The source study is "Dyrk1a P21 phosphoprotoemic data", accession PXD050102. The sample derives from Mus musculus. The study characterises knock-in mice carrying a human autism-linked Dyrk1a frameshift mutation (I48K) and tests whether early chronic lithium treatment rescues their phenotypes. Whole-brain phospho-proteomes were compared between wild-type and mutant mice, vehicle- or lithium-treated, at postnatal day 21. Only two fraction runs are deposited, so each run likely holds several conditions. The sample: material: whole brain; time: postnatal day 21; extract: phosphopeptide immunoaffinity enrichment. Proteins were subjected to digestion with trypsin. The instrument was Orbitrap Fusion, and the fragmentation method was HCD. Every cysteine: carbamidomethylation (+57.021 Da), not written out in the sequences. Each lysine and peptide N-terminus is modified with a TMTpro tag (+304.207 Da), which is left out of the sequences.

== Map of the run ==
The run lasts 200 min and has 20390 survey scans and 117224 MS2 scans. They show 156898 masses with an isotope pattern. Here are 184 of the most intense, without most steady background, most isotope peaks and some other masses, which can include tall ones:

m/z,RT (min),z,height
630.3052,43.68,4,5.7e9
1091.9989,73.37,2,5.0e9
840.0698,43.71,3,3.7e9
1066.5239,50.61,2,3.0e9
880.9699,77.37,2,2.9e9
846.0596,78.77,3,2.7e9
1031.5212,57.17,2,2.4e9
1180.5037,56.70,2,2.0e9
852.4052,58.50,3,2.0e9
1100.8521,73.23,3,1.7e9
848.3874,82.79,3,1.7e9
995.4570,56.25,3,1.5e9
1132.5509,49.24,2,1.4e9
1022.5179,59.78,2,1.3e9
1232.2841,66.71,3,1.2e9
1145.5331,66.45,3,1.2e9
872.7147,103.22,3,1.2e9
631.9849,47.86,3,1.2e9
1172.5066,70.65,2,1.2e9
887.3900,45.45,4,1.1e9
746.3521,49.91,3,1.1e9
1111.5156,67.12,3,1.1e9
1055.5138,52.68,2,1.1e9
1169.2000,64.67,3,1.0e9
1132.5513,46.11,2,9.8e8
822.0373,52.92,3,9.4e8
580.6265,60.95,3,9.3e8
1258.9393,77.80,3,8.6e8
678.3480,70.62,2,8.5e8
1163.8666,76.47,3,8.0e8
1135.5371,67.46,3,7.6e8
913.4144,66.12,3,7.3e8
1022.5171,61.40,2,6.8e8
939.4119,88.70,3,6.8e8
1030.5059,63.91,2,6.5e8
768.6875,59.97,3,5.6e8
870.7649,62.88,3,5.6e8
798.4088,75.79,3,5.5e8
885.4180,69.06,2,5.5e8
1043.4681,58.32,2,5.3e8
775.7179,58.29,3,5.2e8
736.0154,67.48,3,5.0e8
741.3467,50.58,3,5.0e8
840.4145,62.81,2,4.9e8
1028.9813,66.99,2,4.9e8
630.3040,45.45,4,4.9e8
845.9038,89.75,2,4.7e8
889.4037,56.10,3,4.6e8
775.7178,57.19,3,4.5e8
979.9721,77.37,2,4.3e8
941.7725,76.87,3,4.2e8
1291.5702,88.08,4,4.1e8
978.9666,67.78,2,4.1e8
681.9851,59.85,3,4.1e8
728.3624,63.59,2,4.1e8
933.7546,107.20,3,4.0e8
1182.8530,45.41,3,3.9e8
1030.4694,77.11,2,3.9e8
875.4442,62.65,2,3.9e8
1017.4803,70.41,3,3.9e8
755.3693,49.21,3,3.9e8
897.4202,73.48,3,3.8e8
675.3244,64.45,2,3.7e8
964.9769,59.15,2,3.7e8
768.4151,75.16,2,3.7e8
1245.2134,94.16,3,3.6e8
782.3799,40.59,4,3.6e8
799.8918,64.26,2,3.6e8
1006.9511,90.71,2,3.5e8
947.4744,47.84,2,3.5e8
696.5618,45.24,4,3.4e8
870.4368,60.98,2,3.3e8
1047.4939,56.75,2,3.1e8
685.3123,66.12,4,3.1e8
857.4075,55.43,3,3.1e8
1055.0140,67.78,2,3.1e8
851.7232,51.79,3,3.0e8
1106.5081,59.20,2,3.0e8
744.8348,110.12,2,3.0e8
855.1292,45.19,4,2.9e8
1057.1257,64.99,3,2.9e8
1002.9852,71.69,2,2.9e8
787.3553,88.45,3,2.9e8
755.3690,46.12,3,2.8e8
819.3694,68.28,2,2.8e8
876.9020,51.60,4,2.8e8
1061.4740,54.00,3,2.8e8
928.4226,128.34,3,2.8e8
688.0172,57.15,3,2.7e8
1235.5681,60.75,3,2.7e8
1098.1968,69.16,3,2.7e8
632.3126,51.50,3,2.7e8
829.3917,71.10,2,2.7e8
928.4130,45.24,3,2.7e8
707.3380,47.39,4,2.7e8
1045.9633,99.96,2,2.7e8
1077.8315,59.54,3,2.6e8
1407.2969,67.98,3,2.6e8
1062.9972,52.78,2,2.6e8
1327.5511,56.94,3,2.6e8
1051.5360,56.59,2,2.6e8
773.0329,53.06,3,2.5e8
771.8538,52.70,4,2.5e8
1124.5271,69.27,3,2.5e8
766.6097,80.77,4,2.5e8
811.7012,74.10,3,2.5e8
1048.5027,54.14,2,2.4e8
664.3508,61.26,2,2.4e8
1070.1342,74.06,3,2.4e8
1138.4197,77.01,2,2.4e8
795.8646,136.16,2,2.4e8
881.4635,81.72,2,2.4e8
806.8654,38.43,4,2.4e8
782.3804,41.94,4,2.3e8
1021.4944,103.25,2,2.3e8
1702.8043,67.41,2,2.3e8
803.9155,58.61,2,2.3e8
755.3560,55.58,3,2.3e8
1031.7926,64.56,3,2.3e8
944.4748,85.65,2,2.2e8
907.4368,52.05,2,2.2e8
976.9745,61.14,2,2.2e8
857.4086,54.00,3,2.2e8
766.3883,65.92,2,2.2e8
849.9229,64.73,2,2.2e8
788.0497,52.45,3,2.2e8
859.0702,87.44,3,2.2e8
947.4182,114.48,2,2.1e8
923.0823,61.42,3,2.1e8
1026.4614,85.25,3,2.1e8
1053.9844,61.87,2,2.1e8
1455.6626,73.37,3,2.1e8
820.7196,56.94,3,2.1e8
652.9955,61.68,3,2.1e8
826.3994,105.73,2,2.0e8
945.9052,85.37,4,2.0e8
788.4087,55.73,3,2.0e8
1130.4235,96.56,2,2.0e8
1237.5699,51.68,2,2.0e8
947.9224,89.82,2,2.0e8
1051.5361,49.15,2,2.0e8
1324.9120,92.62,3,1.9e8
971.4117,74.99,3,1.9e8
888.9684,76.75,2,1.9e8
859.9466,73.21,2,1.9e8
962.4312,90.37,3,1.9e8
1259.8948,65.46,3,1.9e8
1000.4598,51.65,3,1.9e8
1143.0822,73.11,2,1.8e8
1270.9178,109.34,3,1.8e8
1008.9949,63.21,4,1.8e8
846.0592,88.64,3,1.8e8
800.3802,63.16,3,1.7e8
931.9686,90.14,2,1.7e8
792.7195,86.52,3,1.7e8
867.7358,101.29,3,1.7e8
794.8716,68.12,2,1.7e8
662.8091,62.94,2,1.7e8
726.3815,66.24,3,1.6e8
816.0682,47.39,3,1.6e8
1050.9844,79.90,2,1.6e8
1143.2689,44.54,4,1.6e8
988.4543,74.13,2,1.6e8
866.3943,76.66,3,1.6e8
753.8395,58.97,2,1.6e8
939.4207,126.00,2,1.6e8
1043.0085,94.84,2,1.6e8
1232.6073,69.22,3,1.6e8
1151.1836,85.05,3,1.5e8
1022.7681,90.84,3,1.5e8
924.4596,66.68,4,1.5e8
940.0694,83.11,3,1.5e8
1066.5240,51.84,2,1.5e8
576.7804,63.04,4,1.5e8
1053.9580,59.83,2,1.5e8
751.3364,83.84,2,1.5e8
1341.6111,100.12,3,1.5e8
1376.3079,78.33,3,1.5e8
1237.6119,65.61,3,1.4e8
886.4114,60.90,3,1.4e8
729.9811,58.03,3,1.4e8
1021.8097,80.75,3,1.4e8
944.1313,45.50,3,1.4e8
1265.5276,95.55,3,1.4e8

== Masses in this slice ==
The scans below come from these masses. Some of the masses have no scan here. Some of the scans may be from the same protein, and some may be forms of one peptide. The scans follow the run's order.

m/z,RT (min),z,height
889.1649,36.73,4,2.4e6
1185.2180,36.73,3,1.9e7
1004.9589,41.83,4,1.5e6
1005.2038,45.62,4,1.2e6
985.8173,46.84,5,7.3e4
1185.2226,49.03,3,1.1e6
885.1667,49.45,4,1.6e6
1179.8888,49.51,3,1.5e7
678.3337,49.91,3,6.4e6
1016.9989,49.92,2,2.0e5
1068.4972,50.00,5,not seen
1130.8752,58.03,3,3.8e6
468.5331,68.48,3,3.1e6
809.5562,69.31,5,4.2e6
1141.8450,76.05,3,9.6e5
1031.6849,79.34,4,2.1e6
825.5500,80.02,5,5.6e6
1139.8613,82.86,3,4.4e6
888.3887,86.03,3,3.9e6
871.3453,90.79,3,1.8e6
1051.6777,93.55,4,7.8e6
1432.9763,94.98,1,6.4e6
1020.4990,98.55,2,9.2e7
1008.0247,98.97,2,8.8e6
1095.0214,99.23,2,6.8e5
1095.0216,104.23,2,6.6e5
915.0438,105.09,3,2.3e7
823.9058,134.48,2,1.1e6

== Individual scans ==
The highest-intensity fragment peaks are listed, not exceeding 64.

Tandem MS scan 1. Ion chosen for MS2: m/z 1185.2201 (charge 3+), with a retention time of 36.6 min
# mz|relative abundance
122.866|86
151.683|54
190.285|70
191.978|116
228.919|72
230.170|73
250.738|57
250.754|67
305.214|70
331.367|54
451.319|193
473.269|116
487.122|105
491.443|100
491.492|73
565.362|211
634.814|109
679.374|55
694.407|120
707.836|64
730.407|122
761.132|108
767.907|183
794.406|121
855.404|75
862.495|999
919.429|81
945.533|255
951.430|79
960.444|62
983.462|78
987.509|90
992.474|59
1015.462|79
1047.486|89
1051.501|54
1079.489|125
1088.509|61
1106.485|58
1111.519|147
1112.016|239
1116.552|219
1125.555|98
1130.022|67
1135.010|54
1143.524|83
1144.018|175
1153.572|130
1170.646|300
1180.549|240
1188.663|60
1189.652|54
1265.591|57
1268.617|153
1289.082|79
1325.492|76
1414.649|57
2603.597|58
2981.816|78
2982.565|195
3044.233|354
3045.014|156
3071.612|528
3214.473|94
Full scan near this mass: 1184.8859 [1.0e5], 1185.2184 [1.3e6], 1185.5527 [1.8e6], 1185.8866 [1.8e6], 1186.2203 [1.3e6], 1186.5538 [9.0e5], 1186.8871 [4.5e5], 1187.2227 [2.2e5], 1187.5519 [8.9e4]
Labelled peaks: 862.495 y5 | 1170.646 y8-H3PO4 | 945.533 y6-H3PO4 | 1180.549 b7 | 1116.552 b7-CH4SO | 565.362 y2 | 451.319 y1 | 1144.018 b16^2 iso1 | 1268.617 y8 | 1153.572 y7-H2O | 1079.489 b15^2 | 730.407 b4-CH4SO | 794.406 b4 | 694.407 y3 | 473.269 y6-H3PO4^2 | 634.814 y8^2 | 987.509 b6-CH4SO | 1143.524 b16^2 | 1015.462 b14^2 | 951.430 b13^2 | 305.214 cleaved tag | 1130.022 y16-H2O^2 | 707.836 b9^2 | 1414.649 b9 | 679.374 b3 | 1135.010 b16-NH3^2 | 1051.501 b6
Sequence: M(ox)QVDQEEPHTEEQQQQPQT(ph)PAENK
Posterior probability: 99%
Alternative assignments: none found
Protein: Heat shock 70 kDa protein 4 (Hspa4, Q61316)

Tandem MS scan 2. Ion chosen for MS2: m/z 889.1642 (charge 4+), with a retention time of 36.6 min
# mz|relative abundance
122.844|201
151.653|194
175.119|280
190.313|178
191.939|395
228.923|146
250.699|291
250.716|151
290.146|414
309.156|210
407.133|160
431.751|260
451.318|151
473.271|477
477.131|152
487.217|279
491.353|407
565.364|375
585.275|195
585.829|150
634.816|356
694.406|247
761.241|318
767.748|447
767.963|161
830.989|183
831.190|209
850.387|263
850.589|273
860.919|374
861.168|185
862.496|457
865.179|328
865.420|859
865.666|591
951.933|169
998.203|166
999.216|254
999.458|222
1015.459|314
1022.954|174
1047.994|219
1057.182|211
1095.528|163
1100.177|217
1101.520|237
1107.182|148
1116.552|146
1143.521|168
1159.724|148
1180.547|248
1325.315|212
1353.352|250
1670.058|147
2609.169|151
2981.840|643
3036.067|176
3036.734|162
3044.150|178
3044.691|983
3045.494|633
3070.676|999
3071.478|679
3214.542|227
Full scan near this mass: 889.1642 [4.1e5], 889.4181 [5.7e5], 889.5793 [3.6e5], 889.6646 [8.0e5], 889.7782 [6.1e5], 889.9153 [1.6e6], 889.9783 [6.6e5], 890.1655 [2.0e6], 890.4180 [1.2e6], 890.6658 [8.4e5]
Same neutral mass as scan 1, in a different charge state and at about the same time. The peaks in common include that scan's b7, b14^2, b16^2, y1, y2, y3, y5 and y8^2.
Labelled peaks: 473.271 y6-H3PO4^2 | 862.496 y5 | 565.364 y2 | 634.816 y8^2 | 1015.459 b14^2 | 431.751 y5^2 | 1180.547 b7 | 694.406 y3 | 1143.521 b16^2 | 451.318 y1 | 585.829 y8-H3PO4^2 | 1116.552 b7-CH4SO
Sequence: M(ox)QVDQEEPHTEEQQQQPQT(ph)PAENK
Posterior probability: 90%
Alternative assignments: none found
Protein: Heat shock 70 kDa protein 4 (Hspa4, Q61316)

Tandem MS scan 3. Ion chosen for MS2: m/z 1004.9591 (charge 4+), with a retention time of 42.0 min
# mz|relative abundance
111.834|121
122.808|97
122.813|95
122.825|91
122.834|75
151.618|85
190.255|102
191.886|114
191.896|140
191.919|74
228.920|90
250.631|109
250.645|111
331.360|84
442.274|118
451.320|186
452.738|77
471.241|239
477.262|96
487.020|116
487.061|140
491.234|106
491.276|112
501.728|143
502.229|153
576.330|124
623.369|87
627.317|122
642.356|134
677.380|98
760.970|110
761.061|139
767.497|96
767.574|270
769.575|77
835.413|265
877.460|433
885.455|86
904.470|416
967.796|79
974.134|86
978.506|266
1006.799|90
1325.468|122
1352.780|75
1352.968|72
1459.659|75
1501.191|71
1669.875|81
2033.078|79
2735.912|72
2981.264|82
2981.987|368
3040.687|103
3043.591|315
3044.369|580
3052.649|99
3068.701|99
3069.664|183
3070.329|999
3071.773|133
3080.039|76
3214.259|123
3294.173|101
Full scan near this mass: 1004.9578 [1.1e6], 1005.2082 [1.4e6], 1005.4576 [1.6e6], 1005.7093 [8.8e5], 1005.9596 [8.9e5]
Labelled peaks: 904.470 y6-H3PO4 | 471.241 b6^2 | 451.320 y1 | 502.229 y6^2 iso1 | 501.728 y6^2 | 642.356 b3 | 442.274 b1 | 623.369 y3 | 452.738 y6-H3PO4^2 | 1459.659 y11
Sequence: HAEQNGPVDGQGDNPGSQAAEHGADTAVPS(ph)DGDK
Posterior probability: 60%
Alternative assignments: something unlisted (prob. 40%)
Protein: Heat shock 70 kDa protein 4 (Hspa4, Q61316), if the peptide is right

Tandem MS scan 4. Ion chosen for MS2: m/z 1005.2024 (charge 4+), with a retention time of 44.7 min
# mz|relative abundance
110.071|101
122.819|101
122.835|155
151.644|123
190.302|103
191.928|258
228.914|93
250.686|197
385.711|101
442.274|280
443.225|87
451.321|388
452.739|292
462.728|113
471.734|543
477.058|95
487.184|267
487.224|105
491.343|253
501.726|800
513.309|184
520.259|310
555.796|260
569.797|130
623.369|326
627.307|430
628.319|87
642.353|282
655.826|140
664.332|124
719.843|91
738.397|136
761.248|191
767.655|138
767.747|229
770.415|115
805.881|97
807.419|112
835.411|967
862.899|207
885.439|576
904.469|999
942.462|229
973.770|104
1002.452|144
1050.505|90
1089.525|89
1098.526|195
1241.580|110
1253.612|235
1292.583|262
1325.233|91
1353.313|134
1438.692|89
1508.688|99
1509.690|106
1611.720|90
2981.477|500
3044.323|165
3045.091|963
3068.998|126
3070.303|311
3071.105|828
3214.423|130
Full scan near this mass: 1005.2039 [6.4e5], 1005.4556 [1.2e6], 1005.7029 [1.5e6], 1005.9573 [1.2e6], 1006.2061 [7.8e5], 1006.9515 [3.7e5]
Labelled peaks: 904.469 y6-H3PO4 | 501.726 y6^2 | 885.439 b5 | 471.734 b6^2 | 627.307 b9^2 | 451.321 y1 | 623.369 y3 | 520.259 b7^2 | 452.739 y6-H3PO4^2 | 642.353 b3 | 442.274 b1 | 1253.612 b9 | 942.462 b6 | 862.899 b14^2 | 1098.526 y20-H3PO4^2 | 513.309 b2 | 1002.452 y6 | 655.826 b10^2 | 738.397 y4 | 569.797 b8^2 | 770.415 b4 | 462.728 b6-H2O^2 | 807.419 y5-H3PO4 | 1241.580 y23-H3PO4^2 | 110.071 imm. H | 385.711 b4^2 | 1508.688 b28^2 | 805.881 b13^2 | 719.843 b11^2 | 1438.692 b11 | 443.225 b5^2
Sequence: HAEQN(deam)GPVDGQGDNPGSQAAEHGADTAVPS(ph)DGDK
Posterior probability: 90%
Alternative assignments: none found
Protein: Heat shock 70 kDa protein 4 (Hspa4, Q61316)

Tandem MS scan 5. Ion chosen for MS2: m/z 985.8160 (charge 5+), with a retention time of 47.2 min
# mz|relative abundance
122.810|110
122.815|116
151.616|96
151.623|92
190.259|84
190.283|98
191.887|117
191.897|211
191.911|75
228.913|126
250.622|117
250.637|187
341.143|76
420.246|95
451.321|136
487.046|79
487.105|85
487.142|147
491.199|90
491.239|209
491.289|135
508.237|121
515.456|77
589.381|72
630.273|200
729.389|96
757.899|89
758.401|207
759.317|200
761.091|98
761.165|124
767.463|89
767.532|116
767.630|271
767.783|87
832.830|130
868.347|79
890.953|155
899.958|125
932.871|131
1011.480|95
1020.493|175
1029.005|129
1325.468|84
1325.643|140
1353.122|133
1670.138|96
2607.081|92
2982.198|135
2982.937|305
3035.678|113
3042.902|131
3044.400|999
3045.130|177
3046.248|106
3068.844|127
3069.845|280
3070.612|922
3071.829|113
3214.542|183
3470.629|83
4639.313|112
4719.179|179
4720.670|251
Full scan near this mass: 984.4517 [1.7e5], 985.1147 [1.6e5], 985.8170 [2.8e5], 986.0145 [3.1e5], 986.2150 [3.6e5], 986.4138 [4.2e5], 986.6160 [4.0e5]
Labelled peaks: 630.273 b8^2 | 759.317 b10^2 | 451.321 y1 | 932.871 b13^2 | 832.830 b11^2 | 1029.005 y16-H3PO4^2 | 899.958 y14-H3PO4^2 | 508.237 b6^2 | 729.389 y10^2 | 420.246 b1 | 757.899 y11^2 | 868.347 b12^2
Sequence: DLHDDDEDEEM(ox)AETADGDSM(ox)NVEESS(ph)QGSTTSDHLQHK
Posterior probability: 45%
Alternative assignments: DLHDDDEDEEM(ox)AETADGDSM(ox)NVEES(ph)SQGSTTSDHLQHK (prob. 40%); something unlisted (prob. 15%)
Protein: Protein phosphatase inhibitor 2 (Ppp1r2, Q9DCL8)

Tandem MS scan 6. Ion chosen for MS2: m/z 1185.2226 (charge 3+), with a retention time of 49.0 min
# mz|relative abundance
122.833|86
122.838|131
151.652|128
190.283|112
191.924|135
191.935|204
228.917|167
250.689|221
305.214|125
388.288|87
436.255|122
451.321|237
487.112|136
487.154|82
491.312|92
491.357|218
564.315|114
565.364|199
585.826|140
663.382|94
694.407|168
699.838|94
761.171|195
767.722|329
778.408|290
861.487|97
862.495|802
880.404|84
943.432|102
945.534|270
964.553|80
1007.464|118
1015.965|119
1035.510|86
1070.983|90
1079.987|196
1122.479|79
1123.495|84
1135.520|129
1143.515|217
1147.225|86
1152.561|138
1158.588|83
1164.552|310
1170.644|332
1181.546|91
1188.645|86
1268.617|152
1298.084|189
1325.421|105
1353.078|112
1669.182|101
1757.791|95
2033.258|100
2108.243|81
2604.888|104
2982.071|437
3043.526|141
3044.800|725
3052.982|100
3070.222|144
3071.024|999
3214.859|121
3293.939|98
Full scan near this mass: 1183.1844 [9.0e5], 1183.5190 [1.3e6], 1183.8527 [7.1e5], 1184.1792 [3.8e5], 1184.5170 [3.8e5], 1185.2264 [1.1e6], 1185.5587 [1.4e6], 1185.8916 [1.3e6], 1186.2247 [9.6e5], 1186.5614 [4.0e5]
Same precursor as scan 1, but 12 min later. A modification may sit on another residue here, which would move the fragments between the two sites. The peaks in common include scan 1's y1, y2, y3 and y5.
Labelled peaks: 862.495 y5 | 1164.552 b7 | 778.408 b4 | 945.534 y6-H3PO4 | 451.321 y1 | 565.364 y2 | 694.407 y3 | 1152.561 parent-H3PO4^3 | 1135.520 b16^2 | 305.214 cleaved tag | 436.255 b1 | 1007.464 b14^2 | 564.315 b2 | 943.432 b13^2 | 1757.791 b12 | 663.382 b3 | 699.838 b9^2 | 1035.510 b6
Sequence: MQVDQEEPHTEEQQQQP(ox)QT(ph)PAENK
Posterior probability: 60%
Alternative assignments: MQVDQEEPH(ox)TEEQQQQPQT(ph)PAENK (prob. 30%); MQVDQEEP(ox)HTEEQQQQPQT(ph)PAENK (prob. 5%)
Protein: Heat shock 70 kDa protein 4 (Hspa4, Q61316)

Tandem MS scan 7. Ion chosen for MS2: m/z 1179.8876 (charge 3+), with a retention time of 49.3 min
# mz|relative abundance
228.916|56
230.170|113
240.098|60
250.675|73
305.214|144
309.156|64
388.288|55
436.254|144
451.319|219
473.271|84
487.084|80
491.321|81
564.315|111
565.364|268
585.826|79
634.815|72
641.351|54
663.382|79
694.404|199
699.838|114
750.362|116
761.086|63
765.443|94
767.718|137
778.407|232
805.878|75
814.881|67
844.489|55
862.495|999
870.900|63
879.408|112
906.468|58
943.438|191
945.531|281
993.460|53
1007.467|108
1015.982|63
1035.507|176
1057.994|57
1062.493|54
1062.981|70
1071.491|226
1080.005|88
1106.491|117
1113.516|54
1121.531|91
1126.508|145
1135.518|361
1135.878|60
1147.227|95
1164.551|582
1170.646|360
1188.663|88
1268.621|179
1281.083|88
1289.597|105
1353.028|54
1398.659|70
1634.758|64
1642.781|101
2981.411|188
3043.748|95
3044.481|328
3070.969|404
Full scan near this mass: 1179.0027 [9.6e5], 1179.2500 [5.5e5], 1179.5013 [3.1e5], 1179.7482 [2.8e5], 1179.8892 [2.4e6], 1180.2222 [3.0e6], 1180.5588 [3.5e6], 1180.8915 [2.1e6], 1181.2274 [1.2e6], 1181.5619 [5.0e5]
Compared with scan 2, this peptide measures about 15.99 Da lighter. Recurring here: scan 2's y1, y2, y3, y5 and y8^2. Shifted by that mass, divided by the ion's charge: that scan's b7 to 1164.551, b14^2 to 1007.467, b16^2 to 1135.518.
Labelled peaks: 862.495 y5 | 1164.551 b7 | 1135.518 b16^2 | 1170.646 y8-H3PO4 | 945.531 y6-H3PO4 | 565.364 y2 | 778.407 b4 | 1071.491 b15^2 | 451.319 y1 | 694.404 y3 | 943.438 b13^2 | 1268.621 y8 | 1035.507 b6 | 1126.508 b16-H2O^2 | 305.214 cleaved tag | 436.254 b1 | 750.362 b10^2 | 699.838 b9^2 | 879.408 b12^2 | 564.315 b2 | 1007.467 b14^2 | 1289.597 b19-H3PO4^2 | 1147.227 parent-H3PO4^3 | 765.443 y4 | 473.271 y6-H3PO4^2 | 663.382 b3 | 585.826 y8-H3PO4^2 | 805.878 b11-H2O^2 | 634.815 y8^2 | 1062.981 b15-NH3^2 | 1398.659 b9 | 814.881 b11^2 | 906.468 b5 | 844.489 y5-H2O | 1062.493 b15-H2O^2
Sequence: MQVDQEEPHTEEQQQQPQT(ph)PAENK
Posterior probability: 99%
Alternative assignments: none found
Protein: Heat shock 70 kDa protein 4 (Hspa4, Q61316)

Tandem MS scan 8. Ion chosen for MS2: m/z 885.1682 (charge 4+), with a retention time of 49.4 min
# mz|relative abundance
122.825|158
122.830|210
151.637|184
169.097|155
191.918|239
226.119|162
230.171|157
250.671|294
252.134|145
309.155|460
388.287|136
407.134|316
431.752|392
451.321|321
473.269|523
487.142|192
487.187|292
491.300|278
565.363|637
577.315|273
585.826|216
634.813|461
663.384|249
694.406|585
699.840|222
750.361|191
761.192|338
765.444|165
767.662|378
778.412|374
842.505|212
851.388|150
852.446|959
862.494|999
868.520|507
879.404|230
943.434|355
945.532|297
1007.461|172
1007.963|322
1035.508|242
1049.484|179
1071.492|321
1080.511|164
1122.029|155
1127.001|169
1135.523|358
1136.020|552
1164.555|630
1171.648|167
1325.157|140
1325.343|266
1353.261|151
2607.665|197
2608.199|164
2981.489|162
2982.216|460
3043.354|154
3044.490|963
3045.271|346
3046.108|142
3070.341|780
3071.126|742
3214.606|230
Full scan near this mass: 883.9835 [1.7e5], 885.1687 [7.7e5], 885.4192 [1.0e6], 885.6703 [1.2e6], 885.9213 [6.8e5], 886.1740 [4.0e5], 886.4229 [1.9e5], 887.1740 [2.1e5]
Same neutral mass as scan 7, at another charge and at about the same time. The peaks in common include scan 7's b15^2, b16^2, y1, y2, y3, y4, y5 and y8^2.
Labelled peaks: 862.494 y5 | 565.363 y2 | 1164.555 b7 | 694.406 y3 | 1136.020 b16^2 iso1 | 473.269 y6-H3PO4^2 | 634.813 y8^2 | 431.752 y5^2 | 778.412 b4 | 1135.523 b16^2 | 943.434 b13^2 | 1007.963 b14^2 iso1 | 451.321 y1 | 1071.492 b15^2 | 407.134 int PQT(ph) | 945.532 y6-H3PO4 | 663.384 b3 | 1035.508 b6 | 879.404 b12^2 | 699.840 b9^2 | 585.826 y8-H3PO4^2 | 750.361 b10^2 | 1007.461 b14^2 | 1127.001 b16-NH3^2 | 765.444 y4 | 226.119 int QP | 169.097 int PA
Sequence: MQVDQEEPHTEEQQQQPQT(ph)PAENK
Posterior probability: 99%
Alternative assignments: none found
Protein: Heat shock 70 kDa protein 4 (Hspa4, Q61316)

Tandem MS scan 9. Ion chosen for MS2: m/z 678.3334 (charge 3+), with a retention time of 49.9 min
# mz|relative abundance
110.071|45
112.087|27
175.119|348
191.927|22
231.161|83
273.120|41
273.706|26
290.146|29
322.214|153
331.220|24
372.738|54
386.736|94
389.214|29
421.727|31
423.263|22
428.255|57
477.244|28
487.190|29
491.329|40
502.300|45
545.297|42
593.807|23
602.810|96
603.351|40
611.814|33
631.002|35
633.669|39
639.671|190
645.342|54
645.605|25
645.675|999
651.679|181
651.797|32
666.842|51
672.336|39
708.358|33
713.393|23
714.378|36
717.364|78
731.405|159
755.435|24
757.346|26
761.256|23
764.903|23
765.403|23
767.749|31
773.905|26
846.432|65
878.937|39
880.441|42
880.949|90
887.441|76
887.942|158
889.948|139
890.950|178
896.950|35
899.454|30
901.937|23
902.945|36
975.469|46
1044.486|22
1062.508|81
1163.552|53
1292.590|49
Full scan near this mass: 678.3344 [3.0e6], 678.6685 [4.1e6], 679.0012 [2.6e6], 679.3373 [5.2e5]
Labelled peaks: 645.675 parent-H3PO4^3 | 175.119 y1 | 731.405 y6 | 322.214 b3-H3PO4^2 | 602.810 b8-H3PO4^2 | 386.736 b4-H3PO4^2 | 880.949 b13-H3PO4^2 | 231.161 b1^2 | 1062.508 y9 | 717.364 b10-H3PO4^2 | 846.432 y7 | 1163.552 y10 | 666.842 b9-H3PO4^2 | 1292.590 y11 | 975.469 y8 | 502.300 y4 | 545.297 b7-H3PO4^2 | 273.120 y2-NH3 | 603.351 y5 | 672.336 parent-H2O^3 | 714.378 y6-NH3 | 651.797 b8^2 | 290.146 y2 | 389.214 y3 | 477.244 b5-H2O^2 | 112.087 imm. R-NH3 | 773.905 b11-H3PO4^2 | 757.346 b10-H2O^2 | 1044.486 y9-H2O
Sequence: RIS(ph)ETSEDQTLVDR
Posterior probability: 99%
Alternative assignments: none found
Protein: Histamine H1 receptor (Hrh1, P70174)

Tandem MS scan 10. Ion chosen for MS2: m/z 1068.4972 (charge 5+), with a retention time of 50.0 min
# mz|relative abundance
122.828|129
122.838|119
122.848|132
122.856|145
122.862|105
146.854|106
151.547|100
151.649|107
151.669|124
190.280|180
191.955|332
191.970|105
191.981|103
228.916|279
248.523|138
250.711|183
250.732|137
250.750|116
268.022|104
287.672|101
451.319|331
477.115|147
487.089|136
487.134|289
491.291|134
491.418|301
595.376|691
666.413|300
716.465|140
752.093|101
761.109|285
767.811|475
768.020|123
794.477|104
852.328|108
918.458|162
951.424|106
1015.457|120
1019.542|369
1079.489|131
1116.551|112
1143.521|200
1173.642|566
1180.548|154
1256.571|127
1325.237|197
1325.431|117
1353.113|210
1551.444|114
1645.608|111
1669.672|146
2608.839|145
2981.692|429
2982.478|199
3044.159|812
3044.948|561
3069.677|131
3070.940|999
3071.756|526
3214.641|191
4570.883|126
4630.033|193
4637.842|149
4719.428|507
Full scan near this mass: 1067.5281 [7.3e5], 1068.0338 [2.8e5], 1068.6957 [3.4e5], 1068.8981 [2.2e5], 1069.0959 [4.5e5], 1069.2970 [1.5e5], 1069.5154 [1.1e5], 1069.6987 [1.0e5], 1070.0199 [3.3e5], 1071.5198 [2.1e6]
Labelled peaks: 595.376 y3 | 451.319 y1 | 666.413 y4 | 1143.521 b16^2 | 1180.548 b7 | 1079.489 b15^2 | 1015.457 b14^2 | 1116.551 b7-CH4SO | 951.424 b13^2 | 794.477 y5
Sequence: M(ox)QVDQEEPHTEEQQQQPQTPAENKAESEEM(ox)ETS(ph)QAGSK
Posterior probability: 20%
Alternative assignments: M(ox)QVDQEEPHTEEQQQQPQT(ph)PAENKAESEEM(ox)ETSQAGSK (prob. 15%); M(ox)QVDQEEPHTEEQQQQPQTPAENKAESEEM(ox)ET(ph)SQAGSK (prob. 10%); M(ox)QVDQEEPHTEEQQQQPQTPAENKAES(ph)EEM(ox)ETSQAGSK (prob. 10%); something unlisted (prob. 45%)
Protein: Heat shock 70 kDa protein 4 (Hspa4, Q61316), if the peptide is right

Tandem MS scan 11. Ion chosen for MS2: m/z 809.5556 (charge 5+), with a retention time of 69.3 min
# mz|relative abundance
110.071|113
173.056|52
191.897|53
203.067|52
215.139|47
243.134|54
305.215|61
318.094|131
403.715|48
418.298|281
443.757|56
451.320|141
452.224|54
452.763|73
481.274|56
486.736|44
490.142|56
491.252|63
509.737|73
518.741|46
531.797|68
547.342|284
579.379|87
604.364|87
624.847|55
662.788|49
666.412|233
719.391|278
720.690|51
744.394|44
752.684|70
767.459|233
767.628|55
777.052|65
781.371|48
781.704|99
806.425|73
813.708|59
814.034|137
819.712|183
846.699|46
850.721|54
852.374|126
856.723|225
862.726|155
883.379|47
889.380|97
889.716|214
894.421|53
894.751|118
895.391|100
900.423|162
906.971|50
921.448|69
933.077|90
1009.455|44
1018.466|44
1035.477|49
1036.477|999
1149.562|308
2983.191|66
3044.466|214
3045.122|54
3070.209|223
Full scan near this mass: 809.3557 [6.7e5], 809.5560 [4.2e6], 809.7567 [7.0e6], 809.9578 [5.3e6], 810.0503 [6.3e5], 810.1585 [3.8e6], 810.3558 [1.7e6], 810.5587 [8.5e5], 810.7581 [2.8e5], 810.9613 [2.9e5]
Labelled peaks: 1036.477 b7 | 1149.562 b8 | 547.342 b2 | 418.298 b1 | 719.391 b4 | 767.459 y4 | 666.412 y3 | 451.320 y1 | 318.094 int DSD | 110.071 imm. H | 604.364 b3 | 579.379 y2 | 452.763 y5^2 | 806.425 b5 | 921.448 b6 | 531.797 y7^2 | 305.215 cleaved tag | 481.274 y6^2 | 443.757 y5-H2O^2 | 624.847 y9^2 | 243.134 int LE | 203.067 int DS | 173.056 int GD | 906.971 y14-H3PO4^2 | 215.139 int LE-CO | 1018.466 b7-H2O
Sequence: LEGDSDDLLEDSDS(ph)EEHS(ph)RSDSVTGHTSQK
Posterior probability: 20%
Alternative assignments: LEGDSDDLLEDS(ph)DSEEHS(ph)RSDSVTGHTSQK (prob. 20%); LEGDSDDLLEDSDS(ph)EEHSRS(ph)DSVTGHTSQK (prob. 20%); LEGDSDDLLEDS(ph)DSEEHSRS(ph)DSVTGHTSQK (prob. 20%); something unlisted (prob. 20%)
Protein: Dual E2 ubiquitin-conjugating enzyme/E3 ubiquitin-protein ligase BIRC6 (Birc6, O88738)

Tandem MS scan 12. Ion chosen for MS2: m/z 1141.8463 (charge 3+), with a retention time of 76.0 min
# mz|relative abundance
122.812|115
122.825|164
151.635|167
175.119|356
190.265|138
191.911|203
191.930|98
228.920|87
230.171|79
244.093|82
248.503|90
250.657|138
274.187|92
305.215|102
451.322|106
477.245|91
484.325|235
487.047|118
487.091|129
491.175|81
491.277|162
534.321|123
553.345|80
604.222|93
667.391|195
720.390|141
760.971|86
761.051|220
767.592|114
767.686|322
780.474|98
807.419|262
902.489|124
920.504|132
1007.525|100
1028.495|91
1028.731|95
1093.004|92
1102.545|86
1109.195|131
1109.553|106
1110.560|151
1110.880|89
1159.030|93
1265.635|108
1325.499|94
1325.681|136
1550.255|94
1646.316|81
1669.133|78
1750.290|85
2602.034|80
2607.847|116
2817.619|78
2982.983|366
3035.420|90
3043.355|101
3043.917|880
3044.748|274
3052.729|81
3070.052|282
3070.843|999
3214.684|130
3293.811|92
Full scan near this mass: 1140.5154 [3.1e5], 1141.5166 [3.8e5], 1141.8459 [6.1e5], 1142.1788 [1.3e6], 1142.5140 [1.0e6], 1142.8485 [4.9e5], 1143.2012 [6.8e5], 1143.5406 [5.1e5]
Labelled peaks: 175.119 y1 | 807.419 b5 | 484.325 y4 | 667.391 y6-H3PO4 | 720.390 b4 | 920.504 b6 | 1109.195 parent-H3PO4^3 | 902.489 b6-H2O | 534.321 b2 | 305.215 cleaved tag | 1007.525 b7 | 780.474 y7-H3PO4 | 274.187 y2 | 553.345 y5-H3PO4
Sequence: TQGESISEQGSTDNESCTNSELNS(ph)PLVR
Posterior probability: 90%
Alternative assignments: none found
Protein: Dual E2 ubiquitin-conjugating enzyme/E3 ubiquitin-protein ligase BIRC6 (Birc6, O88738)

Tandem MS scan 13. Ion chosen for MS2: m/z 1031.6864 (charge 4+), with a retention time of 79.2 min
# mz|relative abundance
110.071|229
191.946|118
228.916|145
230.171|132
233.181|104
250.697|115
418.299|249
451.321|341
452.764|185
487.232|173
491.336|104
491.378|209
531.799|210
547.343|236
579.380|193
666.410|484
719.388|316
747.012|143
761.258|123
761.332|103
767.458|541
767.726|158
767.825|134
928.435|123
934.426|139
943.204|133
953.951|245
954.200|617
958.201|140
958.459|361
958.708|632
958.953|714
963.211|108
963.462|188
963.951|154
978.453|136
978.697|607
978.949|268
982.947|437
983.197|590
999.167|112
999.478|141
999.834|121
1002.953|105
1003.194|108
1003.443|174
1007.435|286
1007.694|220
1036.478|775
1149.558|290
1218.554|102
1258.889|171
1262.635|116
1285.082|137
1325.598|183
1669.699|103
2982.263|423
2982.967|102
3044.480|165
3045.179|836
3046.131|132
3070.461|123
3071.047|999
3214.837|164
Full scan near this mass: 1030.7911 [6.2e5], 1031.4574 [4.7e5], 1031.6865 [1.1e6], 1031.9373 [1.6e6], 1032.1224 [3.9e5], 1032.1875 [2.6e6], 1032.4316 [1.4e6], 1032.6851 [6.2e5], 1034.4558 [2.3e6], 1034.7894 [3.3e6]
Labelled peaks: 1036.478 b7 | 767.458 y4 | 666.410 y3 | 451.321 y1 | 719.388 b4 | 1149.558 b8 | 418.299 b1 | 547.343 b2 | 110.071 imm. H | 531.799 y7^2 | 579.380 y2 | 452.764 y5^2 | 1262.635 b9
Sequence: LEGDSDDLLEDS(ph)DSEEHS(ph)RS(ph)DSVTGHTSQK
Posterior probability: 10%
Alternative assignments: LEGDSDDLLEDSDS(ph)EEHS(ph)RS(ph)DSVTGHTSQK (prob. 10%); LEGDSDDLLEDS(ph)DS(ph)EEHSRS(ph)DSVTGHTSQK (prob. 10%); LEGDSDDLLEDS(ph)DS(ph)EEHS(ph)RSDSVTGHTSQK (prob. 10%); something unlisted (prob. 60%)
Protein: Dual E2 ubiquitin-conjugating enzyme/E3 ubiquitin-protein ligase BIRC6 (Birc6, O88738), if the peptide is right

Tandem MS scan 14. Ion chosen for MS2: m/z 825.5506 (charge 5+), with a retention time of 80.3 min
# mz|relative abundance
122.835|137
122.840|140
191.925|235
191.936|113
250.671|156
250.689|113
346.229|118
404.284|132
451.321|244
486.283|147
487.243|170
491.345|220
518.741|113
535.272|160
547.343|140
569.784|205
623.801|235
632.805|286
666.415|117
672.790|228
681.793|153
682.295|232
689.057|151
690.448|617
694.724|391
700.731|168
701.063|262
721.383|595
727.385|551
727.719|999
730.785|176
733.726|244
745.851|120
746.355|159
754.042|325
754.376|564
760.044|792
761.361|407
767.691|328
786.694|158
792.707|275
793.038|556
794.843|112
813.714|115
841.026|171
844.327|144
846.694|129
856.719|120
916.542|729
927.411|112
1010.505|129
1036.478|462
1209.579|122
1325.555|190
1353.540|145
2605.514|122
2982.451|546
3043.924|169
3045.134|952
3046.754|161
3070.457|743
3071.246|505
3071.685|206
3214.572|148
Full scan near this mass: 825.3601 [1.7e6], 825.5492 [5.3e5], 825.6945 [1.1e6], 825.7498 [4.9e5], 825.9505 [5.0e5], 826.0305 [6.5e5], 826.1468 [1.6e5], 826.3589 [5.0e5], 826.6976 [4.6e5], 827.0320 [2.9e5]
Labelled peaks: nothing assigned
Sequence: no reliable match

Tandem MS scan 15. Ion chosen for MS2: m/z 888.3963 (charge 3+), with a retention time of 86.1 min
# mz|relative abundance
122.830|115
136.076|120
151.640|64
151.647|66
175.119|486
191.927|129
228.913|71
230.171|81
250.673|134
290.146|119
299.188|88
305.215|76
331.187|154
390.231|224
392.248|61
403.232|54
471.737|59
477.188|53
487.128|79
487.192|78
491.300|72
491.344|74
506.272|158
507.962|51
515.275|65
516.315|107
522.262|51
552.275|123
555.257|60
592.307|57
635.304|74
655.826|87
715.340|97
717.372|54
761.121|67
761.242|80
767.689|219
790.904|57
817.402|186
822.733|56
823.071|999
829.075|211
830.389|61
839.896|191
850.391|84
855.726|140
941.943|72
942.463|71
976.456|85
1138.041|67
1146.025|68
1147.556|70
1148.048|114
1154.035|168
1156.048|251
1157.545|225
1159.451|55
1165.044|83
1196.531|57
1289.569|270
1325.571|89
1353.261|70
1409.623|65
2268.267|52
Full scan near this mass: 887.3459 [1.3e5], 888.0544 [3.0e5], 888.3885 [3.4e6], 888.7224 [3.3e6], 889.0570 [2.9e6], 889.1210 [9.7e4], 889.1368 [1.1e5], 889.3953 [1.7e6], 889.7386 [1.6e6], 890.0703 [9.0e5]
Labelled peaks: 175.119 y1 | 1157.545 b7 | 855.726 parent-H3PO4^3 | 552.275 b2 | 136.076 imm. Y | 290.146 y2 | 516.315 y4 | 715.340 b3 | 305.215 cleaved tag | 941.943 b15-H3PO4^2 | 942.463 b5 | 392.248 b1 | 555.257 y10-H3PO4^2 | 403.232 y3
Sequence: SCYNLTNPSDS(ph)GRGSS(ph)LLDR
Posterior probability: 25%
Alternative assignments: SCYNLTNPS(ph)DSGRGSS(ph)LLDR (prob. 20%); SCYNLTNPSDSGRGS(ph)S(ph)LLDR (prob. 20%); SCYNLTNPS(ph)DS(ph)GRGSSLLDR (prob. 10%); something unlisted (prob. 25%)
Protein: Tetratricopeptide repeat protein 7B (Ttc7b, E9Q6P5), if the peptide is right

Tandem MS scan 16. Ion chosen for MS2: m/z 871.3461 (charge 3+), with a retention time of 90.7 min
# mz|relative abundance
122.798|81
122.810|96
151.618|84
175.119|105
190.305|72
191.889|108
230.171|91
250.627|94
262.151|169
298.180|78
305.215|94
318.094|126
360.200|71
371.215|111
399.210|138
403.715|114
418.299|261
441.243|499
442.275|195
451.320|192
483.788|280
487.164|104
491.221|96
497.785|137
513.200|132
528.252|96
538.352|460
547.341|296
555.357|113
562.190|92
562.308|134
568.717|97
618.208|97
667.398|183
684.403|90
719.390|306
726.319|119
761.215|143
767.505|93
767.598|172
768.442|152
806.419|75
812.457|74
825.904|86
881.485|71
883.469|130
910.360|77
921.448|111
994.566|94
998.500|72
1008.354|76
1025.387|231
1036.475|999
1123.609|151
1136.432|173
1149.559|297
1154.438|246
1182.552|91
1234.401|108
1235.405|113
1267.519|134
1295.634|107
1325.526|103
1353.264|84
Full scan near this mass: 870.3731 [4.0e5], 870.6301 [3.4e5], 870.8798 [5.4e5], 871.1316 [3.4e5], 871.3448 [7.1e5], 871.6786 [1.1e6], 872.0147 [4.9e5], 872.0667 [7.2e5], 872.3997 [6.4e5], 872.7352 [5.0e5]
Labelled peaks: 1036.475 b7 | 719.390 b4 | 1149.559 b8 | 547.341 b2 | 418.299 b1 | 262.151 y2 | 399.210 y3 | 318.094 int DSD | 726.319 y6-H3PO4 | 921.448 b6 | 175.119 y1 | 528.252 y4 | 305.215 cleaved tag | 562.190 y9-H3PO4^2 | 806.419 b5
Sequence: LEGDSDDLLEDS(ph)DS(ph)EEHSR
Posterior probability: 99%
Alternative assignments: none found
Protein: Dual E2 ubiquitin-conjugating enzyme/E3 ubiquitin-protein ligase BIRC6 (Birc6, O88738)

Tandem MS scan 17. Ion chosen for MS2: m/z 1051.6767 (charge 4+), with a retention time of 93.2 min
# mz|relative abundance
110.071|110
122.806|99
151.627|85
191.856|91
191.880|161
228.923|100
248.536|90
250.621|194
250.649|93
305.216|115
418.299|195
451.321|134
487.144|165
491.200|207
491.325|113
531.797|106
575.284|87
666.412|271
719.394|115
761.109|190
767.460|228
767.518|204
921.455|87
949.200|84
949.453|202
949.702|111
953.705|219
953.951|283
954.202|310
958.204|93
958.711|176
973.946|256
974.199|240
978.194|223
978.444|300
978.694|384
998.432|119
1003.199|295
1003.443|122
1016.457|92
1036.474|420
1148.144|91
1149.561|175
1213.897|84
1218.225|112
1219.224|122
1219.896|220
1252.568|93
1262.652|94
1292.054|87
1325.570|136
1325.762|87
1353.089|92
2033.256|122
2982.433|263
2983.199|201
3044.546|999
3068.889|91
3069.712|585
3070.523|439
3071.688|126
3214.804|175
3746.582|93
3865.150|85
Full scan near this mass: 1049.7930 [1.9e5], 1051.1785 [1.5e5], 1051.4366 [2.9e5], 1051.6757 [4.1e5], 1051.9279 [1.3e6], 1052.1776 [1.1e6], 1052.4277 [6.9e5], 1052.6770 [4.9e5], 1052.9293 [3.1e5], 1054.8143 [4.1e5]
Labelled peaks: 1036.474 b7 | 666.412 y3 | 767.460 y4 | 418.299 b1 | 1149.561 b8 | 451.321 y1 | 305.216 cleaved tag | 719.394 b4 | 110.071 imm. H | 531.797 y7^2 | 1262.652 b9 | 921.455 b6
Sequence: LEGDSDDLLEDS(ph)DS(ph)EEHS(ph)RS(ph)DSVTGHTSQK
Posterior probability: 20%
Alternative assignments: LEGDSDDLLEDSDS(ph)EEHS(ph)RS(ph)DS(ph)VTGHTSQK (prob. 15%); LEGDSDDLLEDS(ph)DSEEHS(ph)RS(ph)DS(ph)VTGHTSQK (prob. 15%); LEGDSDDLLEDS(ph)DS(ph)EEHSRS(ph)DS(ph)VTGHTSQK (prob. 15%); something unlisted (prob. 35%)
Protein: Dual E2 ubiquitin-conjugating enzyme/E3 ubiquitin-protein ligase BIRC6 (Birc6, O88738), if the peptide is right

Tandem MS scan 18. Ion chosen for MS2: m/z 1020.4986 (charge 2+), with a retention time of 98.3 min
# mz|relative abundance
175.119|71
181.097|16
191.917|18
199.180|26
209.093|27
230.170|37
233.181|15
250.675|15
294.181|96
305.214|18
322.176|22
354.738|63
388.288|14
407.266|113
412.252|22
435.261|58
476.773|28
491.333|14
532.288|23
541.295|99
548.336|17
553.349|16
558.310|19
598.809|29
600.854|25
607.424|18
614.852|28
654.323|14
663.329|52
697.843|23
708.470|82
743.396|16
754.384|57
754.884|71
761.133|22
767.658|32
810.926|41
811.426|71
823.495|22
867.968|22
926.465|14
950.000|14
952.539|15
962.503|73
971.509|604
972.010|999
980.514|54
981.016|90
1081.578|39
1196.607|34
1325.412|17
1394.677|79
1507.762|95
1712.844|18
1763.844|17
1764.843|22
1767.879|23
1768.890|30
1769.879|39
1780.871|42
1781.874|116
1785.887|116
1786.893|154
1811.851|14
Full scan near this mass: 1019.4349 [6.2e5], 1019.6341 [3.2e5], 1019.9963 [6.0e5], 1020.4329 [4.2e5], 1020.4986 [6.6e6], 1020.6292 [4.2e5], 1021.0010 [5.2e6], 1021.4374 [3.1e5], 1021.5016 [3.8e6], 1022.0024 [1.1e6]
Labelled peaks: nothing assigned
Sequence: no reliable match

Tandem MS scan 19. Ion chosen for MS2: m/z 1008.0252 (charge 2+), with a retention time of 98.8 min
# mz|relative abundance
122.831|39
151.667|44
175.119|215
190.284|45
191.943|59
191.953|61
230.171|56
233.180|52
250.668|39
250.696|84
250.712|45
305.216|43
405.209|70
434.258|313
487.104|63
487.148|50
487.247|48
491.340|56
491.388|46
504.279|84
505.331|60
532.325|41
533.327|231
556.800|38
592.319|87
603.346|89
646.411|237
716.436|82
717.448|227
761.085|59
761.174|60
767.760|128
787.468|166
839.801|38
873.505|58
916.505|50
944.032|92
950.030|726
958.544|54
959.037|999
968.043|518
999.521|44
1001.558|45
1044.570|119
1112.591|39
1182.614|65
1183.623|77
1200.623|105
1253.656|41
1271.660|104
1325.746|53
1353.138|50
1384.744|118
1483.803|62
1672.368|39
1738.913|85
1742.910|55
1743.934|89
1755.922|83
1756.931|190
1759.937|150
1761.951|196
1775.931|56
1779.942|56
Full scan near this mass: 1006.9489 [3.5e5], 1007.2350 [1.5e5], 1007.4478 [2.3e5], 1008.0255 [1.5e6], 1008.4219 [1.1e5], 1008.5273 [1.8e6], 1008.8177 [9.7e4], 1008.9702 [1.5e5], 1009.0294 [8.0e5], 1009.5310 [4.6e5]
Labelled peaks: 959.037 parent-H3PO4^2 | 434.258 b1 | 646.411 b3 | 533.327 b2 | 717.448 b4 | 175.119 y1 | 787.468 y7 | 1044.570 y9 | 1384.744 y13-H3PO4 | 1200.623 y11-H3PO4 | 1271.660 y12-H3PO4 | 603.346 y5 | 504.279 y4 | 716.436 y6 | 405.209 y3 | 1483.803 y14-H3PO4 | 505.331 a2 | 873.505 b6-H3PO4 | 916.505 y8 | 487.247 y4-NH3 | 1001.558 b7-H3PO4 | 305.216 cleaved tag
Sequence: EVLASS(ph)QEALVVTER
Posterior probability: 60%
Alternative assignments: EVLAS(ph)SQEALVVTER (prob. 40%)
Protein: Gremlin-2 (Grem2, O88273)

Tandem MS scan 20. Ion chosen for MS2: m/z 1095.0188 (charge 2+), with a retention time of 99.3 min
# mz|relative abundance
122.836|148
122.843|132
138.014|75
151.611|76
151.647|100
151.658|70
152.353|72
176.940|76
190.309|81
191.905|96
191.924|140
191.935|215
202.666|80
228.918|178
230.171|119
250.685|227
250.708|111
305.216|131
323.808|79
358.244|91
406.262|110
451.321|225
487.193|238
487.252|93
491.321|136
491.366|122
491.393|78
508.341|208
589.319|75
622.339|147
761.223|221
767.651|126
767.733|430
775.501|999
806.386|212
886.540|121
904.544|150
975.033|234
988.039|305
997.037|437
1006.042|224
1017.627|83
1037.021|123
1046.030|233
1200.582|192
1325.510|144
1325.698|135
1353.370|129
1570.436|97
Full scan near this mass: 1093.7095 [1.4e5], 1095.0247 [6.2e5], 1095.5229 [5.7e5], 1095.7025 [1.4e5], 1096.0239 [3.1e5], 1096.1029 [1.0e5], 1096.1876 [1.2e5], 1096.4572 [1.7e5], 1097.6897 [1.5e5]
Labelled peaks: 775.501 y5 | 1046.030 parent-H3PO4^2 | 451.321 y1 | 806.386 b5-H3PO4 | 508.341 y2 | 904.544 y6 | 622.339 b3 | 305.216 cleaved tag | 886.540 y6-H2O | 406.262 b1 | 1017.627 y7
Sequence: TTDS(ph)DTS(ph)IEPGLGK
Posterior probability: 55%
Alternative assignments: TTDS(ph)DT(ph)SIEPGLGK (prob. 30%); TTDSDT(ph)S(ph)IEPGLGK (prob. 10%)
Protein: Histamine H1 receptor (Hrh1, P70174)

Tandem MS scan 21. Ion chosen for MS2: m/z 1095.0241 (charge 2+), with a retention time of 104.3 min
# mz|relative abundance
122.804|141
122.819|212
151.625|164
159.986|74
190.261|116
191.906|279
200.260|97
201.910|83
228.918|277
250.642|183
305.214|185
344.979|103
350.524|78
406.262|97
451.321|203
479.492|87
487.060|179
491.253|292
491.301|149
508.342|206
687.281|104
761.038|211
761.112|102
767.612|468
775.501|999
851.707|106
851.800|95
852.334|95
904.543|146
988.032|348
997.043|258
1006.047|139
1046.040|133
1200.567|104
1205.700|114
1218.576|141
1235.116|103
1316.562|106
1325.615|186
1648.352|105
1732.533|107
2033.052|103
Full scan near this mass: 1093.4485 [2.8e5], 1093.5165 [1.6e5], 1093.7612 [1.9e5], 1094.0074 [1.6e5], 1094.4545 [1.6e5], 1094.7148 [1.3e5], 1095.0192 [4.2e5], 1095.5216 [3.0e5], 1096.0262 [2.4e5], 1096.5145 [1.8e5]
Labelled peaks: 775.501 y5 | 508.342 y2 | 451.321 y1 | 305.214 cleaved tag | 904.543 y6 | 1205.700 y9 | 1316.562 b9-H3PO4 | 406.262 b1
Sequence: TT(ph)DS(ph)DTSIEPGLGK
Posterior probability: 70%
Alternative assignments: TTDS(ph)DTS(ph)IEPGLGK (prob. 5%); TTDS(ph)DT(ph)SIEPGLGK (prob. 5%); something unlisted (prob. 20%)
Protein: Histamine H1 receptor (Hrh1, P70174), if the peptide is right

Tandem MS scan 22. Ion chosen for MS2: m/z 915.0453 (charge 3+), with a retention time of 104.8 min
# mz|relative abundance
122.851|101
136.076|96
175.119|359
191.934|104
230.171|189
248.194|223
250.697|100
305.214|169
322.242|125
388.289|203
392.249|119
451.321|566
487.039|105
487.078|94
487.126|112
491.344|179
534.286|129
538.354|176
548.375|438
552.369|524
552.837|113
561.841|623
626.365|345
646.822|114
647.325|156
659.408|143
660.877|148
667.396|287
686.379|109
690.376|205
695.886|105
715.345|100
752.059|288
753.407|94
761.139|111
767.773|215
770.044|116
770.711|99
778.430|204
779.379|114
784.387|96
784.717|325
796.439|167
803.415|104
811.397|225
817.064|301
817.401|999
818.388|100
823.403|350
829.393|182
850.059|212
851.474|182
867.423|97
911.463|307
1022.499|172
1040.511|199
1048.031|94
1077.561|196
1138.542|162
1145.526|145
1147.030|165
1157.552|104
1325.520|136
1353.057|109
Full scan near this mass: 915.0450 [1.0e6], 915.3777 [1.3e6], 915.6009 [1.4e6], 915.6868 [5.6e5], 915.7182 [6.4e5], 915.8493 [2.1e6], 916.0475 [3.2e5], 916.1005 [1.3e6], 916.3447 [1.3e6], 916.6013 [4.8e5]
Labelled peaks: 175.119 y1 | 829.393 b4 | 1022.499 y9-H3PO4 | 305.214 cleaved tag | 392.249 b1 | 1157.552 b7 | 715.345 b3 | 136.076 imm. Y
Sequence: SCYNLTNPSDS(ph)GRGS(ph)S(ph)LLDR
Posterior probability: 10%
Alternative assignments: SCYNLTNPS(ph)DSGRGS(ph)S(ph)LLDR (prob. 5%); SCYNLTNPS(ph)DS(ph)GRGSS(ph)LLDR (prob. 5%); SCYNLTNPS(ph)DS(ph)GRGS(ph)SLLDR (prob. 5%); something unlisted (prob. 75%)
Protein: Tetratricopeptide repeat protein 7B (Ttc7b, E9Q6P5), if the peptide is right

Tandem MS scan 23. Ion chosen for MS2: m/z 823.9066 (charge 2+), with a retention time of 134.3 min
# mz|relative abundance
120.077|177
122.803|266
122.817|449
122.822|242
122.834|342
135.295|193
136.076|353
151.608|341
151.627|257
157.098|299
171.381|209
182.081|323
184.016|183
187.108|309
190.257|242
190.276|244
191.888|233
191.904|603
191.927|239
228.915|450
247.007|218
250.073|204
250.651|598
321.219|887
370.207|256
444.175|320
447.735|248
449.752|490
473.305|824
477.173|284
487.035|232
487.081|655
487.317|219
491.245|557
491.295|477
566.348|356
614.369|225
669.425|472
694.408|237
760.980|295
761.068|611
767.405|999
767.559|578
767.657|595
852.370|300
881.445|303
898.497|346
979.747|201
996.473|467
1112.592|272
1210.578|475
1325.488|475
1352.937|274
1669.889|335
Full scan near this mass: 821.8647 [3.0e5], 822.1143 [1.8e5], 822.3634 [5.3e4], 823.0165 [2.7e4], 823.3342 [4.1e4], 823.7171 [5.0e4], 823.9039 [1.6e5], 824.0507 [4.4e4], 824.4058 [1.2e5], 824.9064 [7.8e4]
Labelled peaks: 767.405 b4 | 473.305 b2-H3PO4 | 1210.578 b8 | 669.425 b4-H3PO4 | 996.473 b6 | 136.076 imm. Y | 898.497 b6-H3PO4 | 182.081 y1 | 444.175 int NDVD | 881.445 b5 | 1112.592 b8-H3PO4
Sequence: VS(ph)PVNDVDVGVY
Posterior probability: 99%
Alternative assignments: none found
Protein: Charged multivesicular body protein 7 (Chmp7, Q8R1T1)

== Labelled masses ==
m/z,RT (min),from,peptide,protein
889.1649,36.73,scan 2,M(ox)QVDQEEPHTEEQQQQPQT(ph)PAENK,Hspa4
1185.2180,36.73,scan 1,M(ox)QVDQEEPHTEEQQQQPQT(ph)PAENK,Hspa4
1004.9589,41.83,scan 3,HAEQNGPVDGQGDNPGSQAAEHGADTAVPS(ph)DGDK (uncertain),"Hspa4, if the peptide is right"
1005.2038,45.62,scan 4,HAEQN(deam)GPVDGQGDNPGSQAAEHGADTAVPS(ph)DGDK,Hspa4
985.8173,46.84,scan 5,DLHDDDEDEEM(ox)AETADGDSM(ox)NVEESS(ph)QGSTTSDHLQHK (site uncertain),Ppp1r2
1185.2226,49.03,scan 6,MQVDQEEPHTEEQQQQP(ox)QT(ph)PAENK (site uncertain),Hspa4
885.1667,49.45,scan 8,MQVDQEEPHTEEQQQQPQT(ph)PAENK,Hspa4
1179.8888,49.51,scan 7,MQVDQEEPHTEEQQQQPQT(ph)PAENK,Hspa4
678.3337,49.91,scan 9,RIS(ph)ETSEDQTLVDR,Hrh1
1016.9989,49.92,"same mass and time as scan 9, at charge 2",RIS(ph)ETSEDQTLVDR,Hrh1
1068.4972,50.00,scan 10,M(ox)QVDQEEPHTEEQQQQPQTPAENKAESEEM(ox)ETS(ph)QAGSK (only a guess),"Hspa4, if the peptide is right"
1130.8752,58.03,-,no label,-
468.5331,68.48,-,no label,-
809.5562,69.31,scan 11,LEGDSDDLLEDSDS(ph)EEHS(ph)RSDSVTGHTSQK (site uncertain),Birc6
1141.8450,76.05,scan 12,TQGESISEQGSTDNESCTNSELNS(ph)PLVR,Birc6
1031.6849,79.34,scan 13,LEGDSDDLLEDS(ph)DSEEHS(ph)RS(ph)DSVTGHTSQK (only a guess),"Birc6, if the peptide is right"
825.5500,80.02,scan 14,no label,-
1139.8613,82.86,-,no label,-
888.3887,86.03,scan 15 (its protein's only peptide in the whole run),SCYNLTNPSDS(ph)GRGSS(ph)LLDR (only a guess),"Ttc7b, if the peptide is right (rests on one peptide)"
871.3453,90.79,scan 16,LEGDSDDLLEDS(ph)DS(ph)EEHSR,Birc6
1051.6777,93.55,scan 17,LEGDSDDLLEDS(ph)DS(ph)EEHS(ph)RS(ph)DSVTGHTSQK (only a guess),"Birc6, if the peptide is right"
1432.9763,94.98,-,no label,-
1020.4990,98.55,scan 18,no label,-
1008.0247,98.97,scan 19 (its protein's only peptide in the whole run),EVLASS(ph)QEALVVTER (site uncertain),Grem2 (rests on one peptide)
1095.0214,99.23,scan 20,TTDS(ph)DTS(ph)IEPGLGK (site uncertain),Hrh1
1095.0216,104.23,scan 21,TT(ph)DS(ph)DTSIEPGLGK (uncertain),"Hrh1, if the peptide is right"
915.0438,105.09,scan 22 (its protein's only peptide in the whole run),SCYNLTNPSDS(ph)GRGS(ph)S(ph)LLDR (only a guess),"Ttc7b, if the peptide is right (rests on one peptide)"
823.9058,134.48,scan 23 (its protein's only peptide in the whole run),VS(ph)PVNDVDVGVY,Chmp7 (rests on one peptide)

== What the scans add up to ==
- Scans 1, 2, 4, 6, 7 and 8: 2 peptides of Heat shock 70 kDa protein 4 (Hspa4, Q61316). These scans cover residues 522-545 and 800-833 of its 841 residues. Scans 3 and 10 may belong here too.
- Scans 9 and 20: 2 peptides of Histamine H1 receptor (Hrh1, P70174). These scans cover residues 342-355 and 361-374 of its 488 residues. Scan 21 may belong here too.
- Scans 11, 12 and 16: 3 peptides of Dual E2 ubiquitin-conjugating enzyme/E3 ubiquitin-protein ligase BIRC6 (Birc6, O88738). These scans cover residues 472-501 and 600-627 of its 4882 residues. Scans 13 and 17 may belong here too.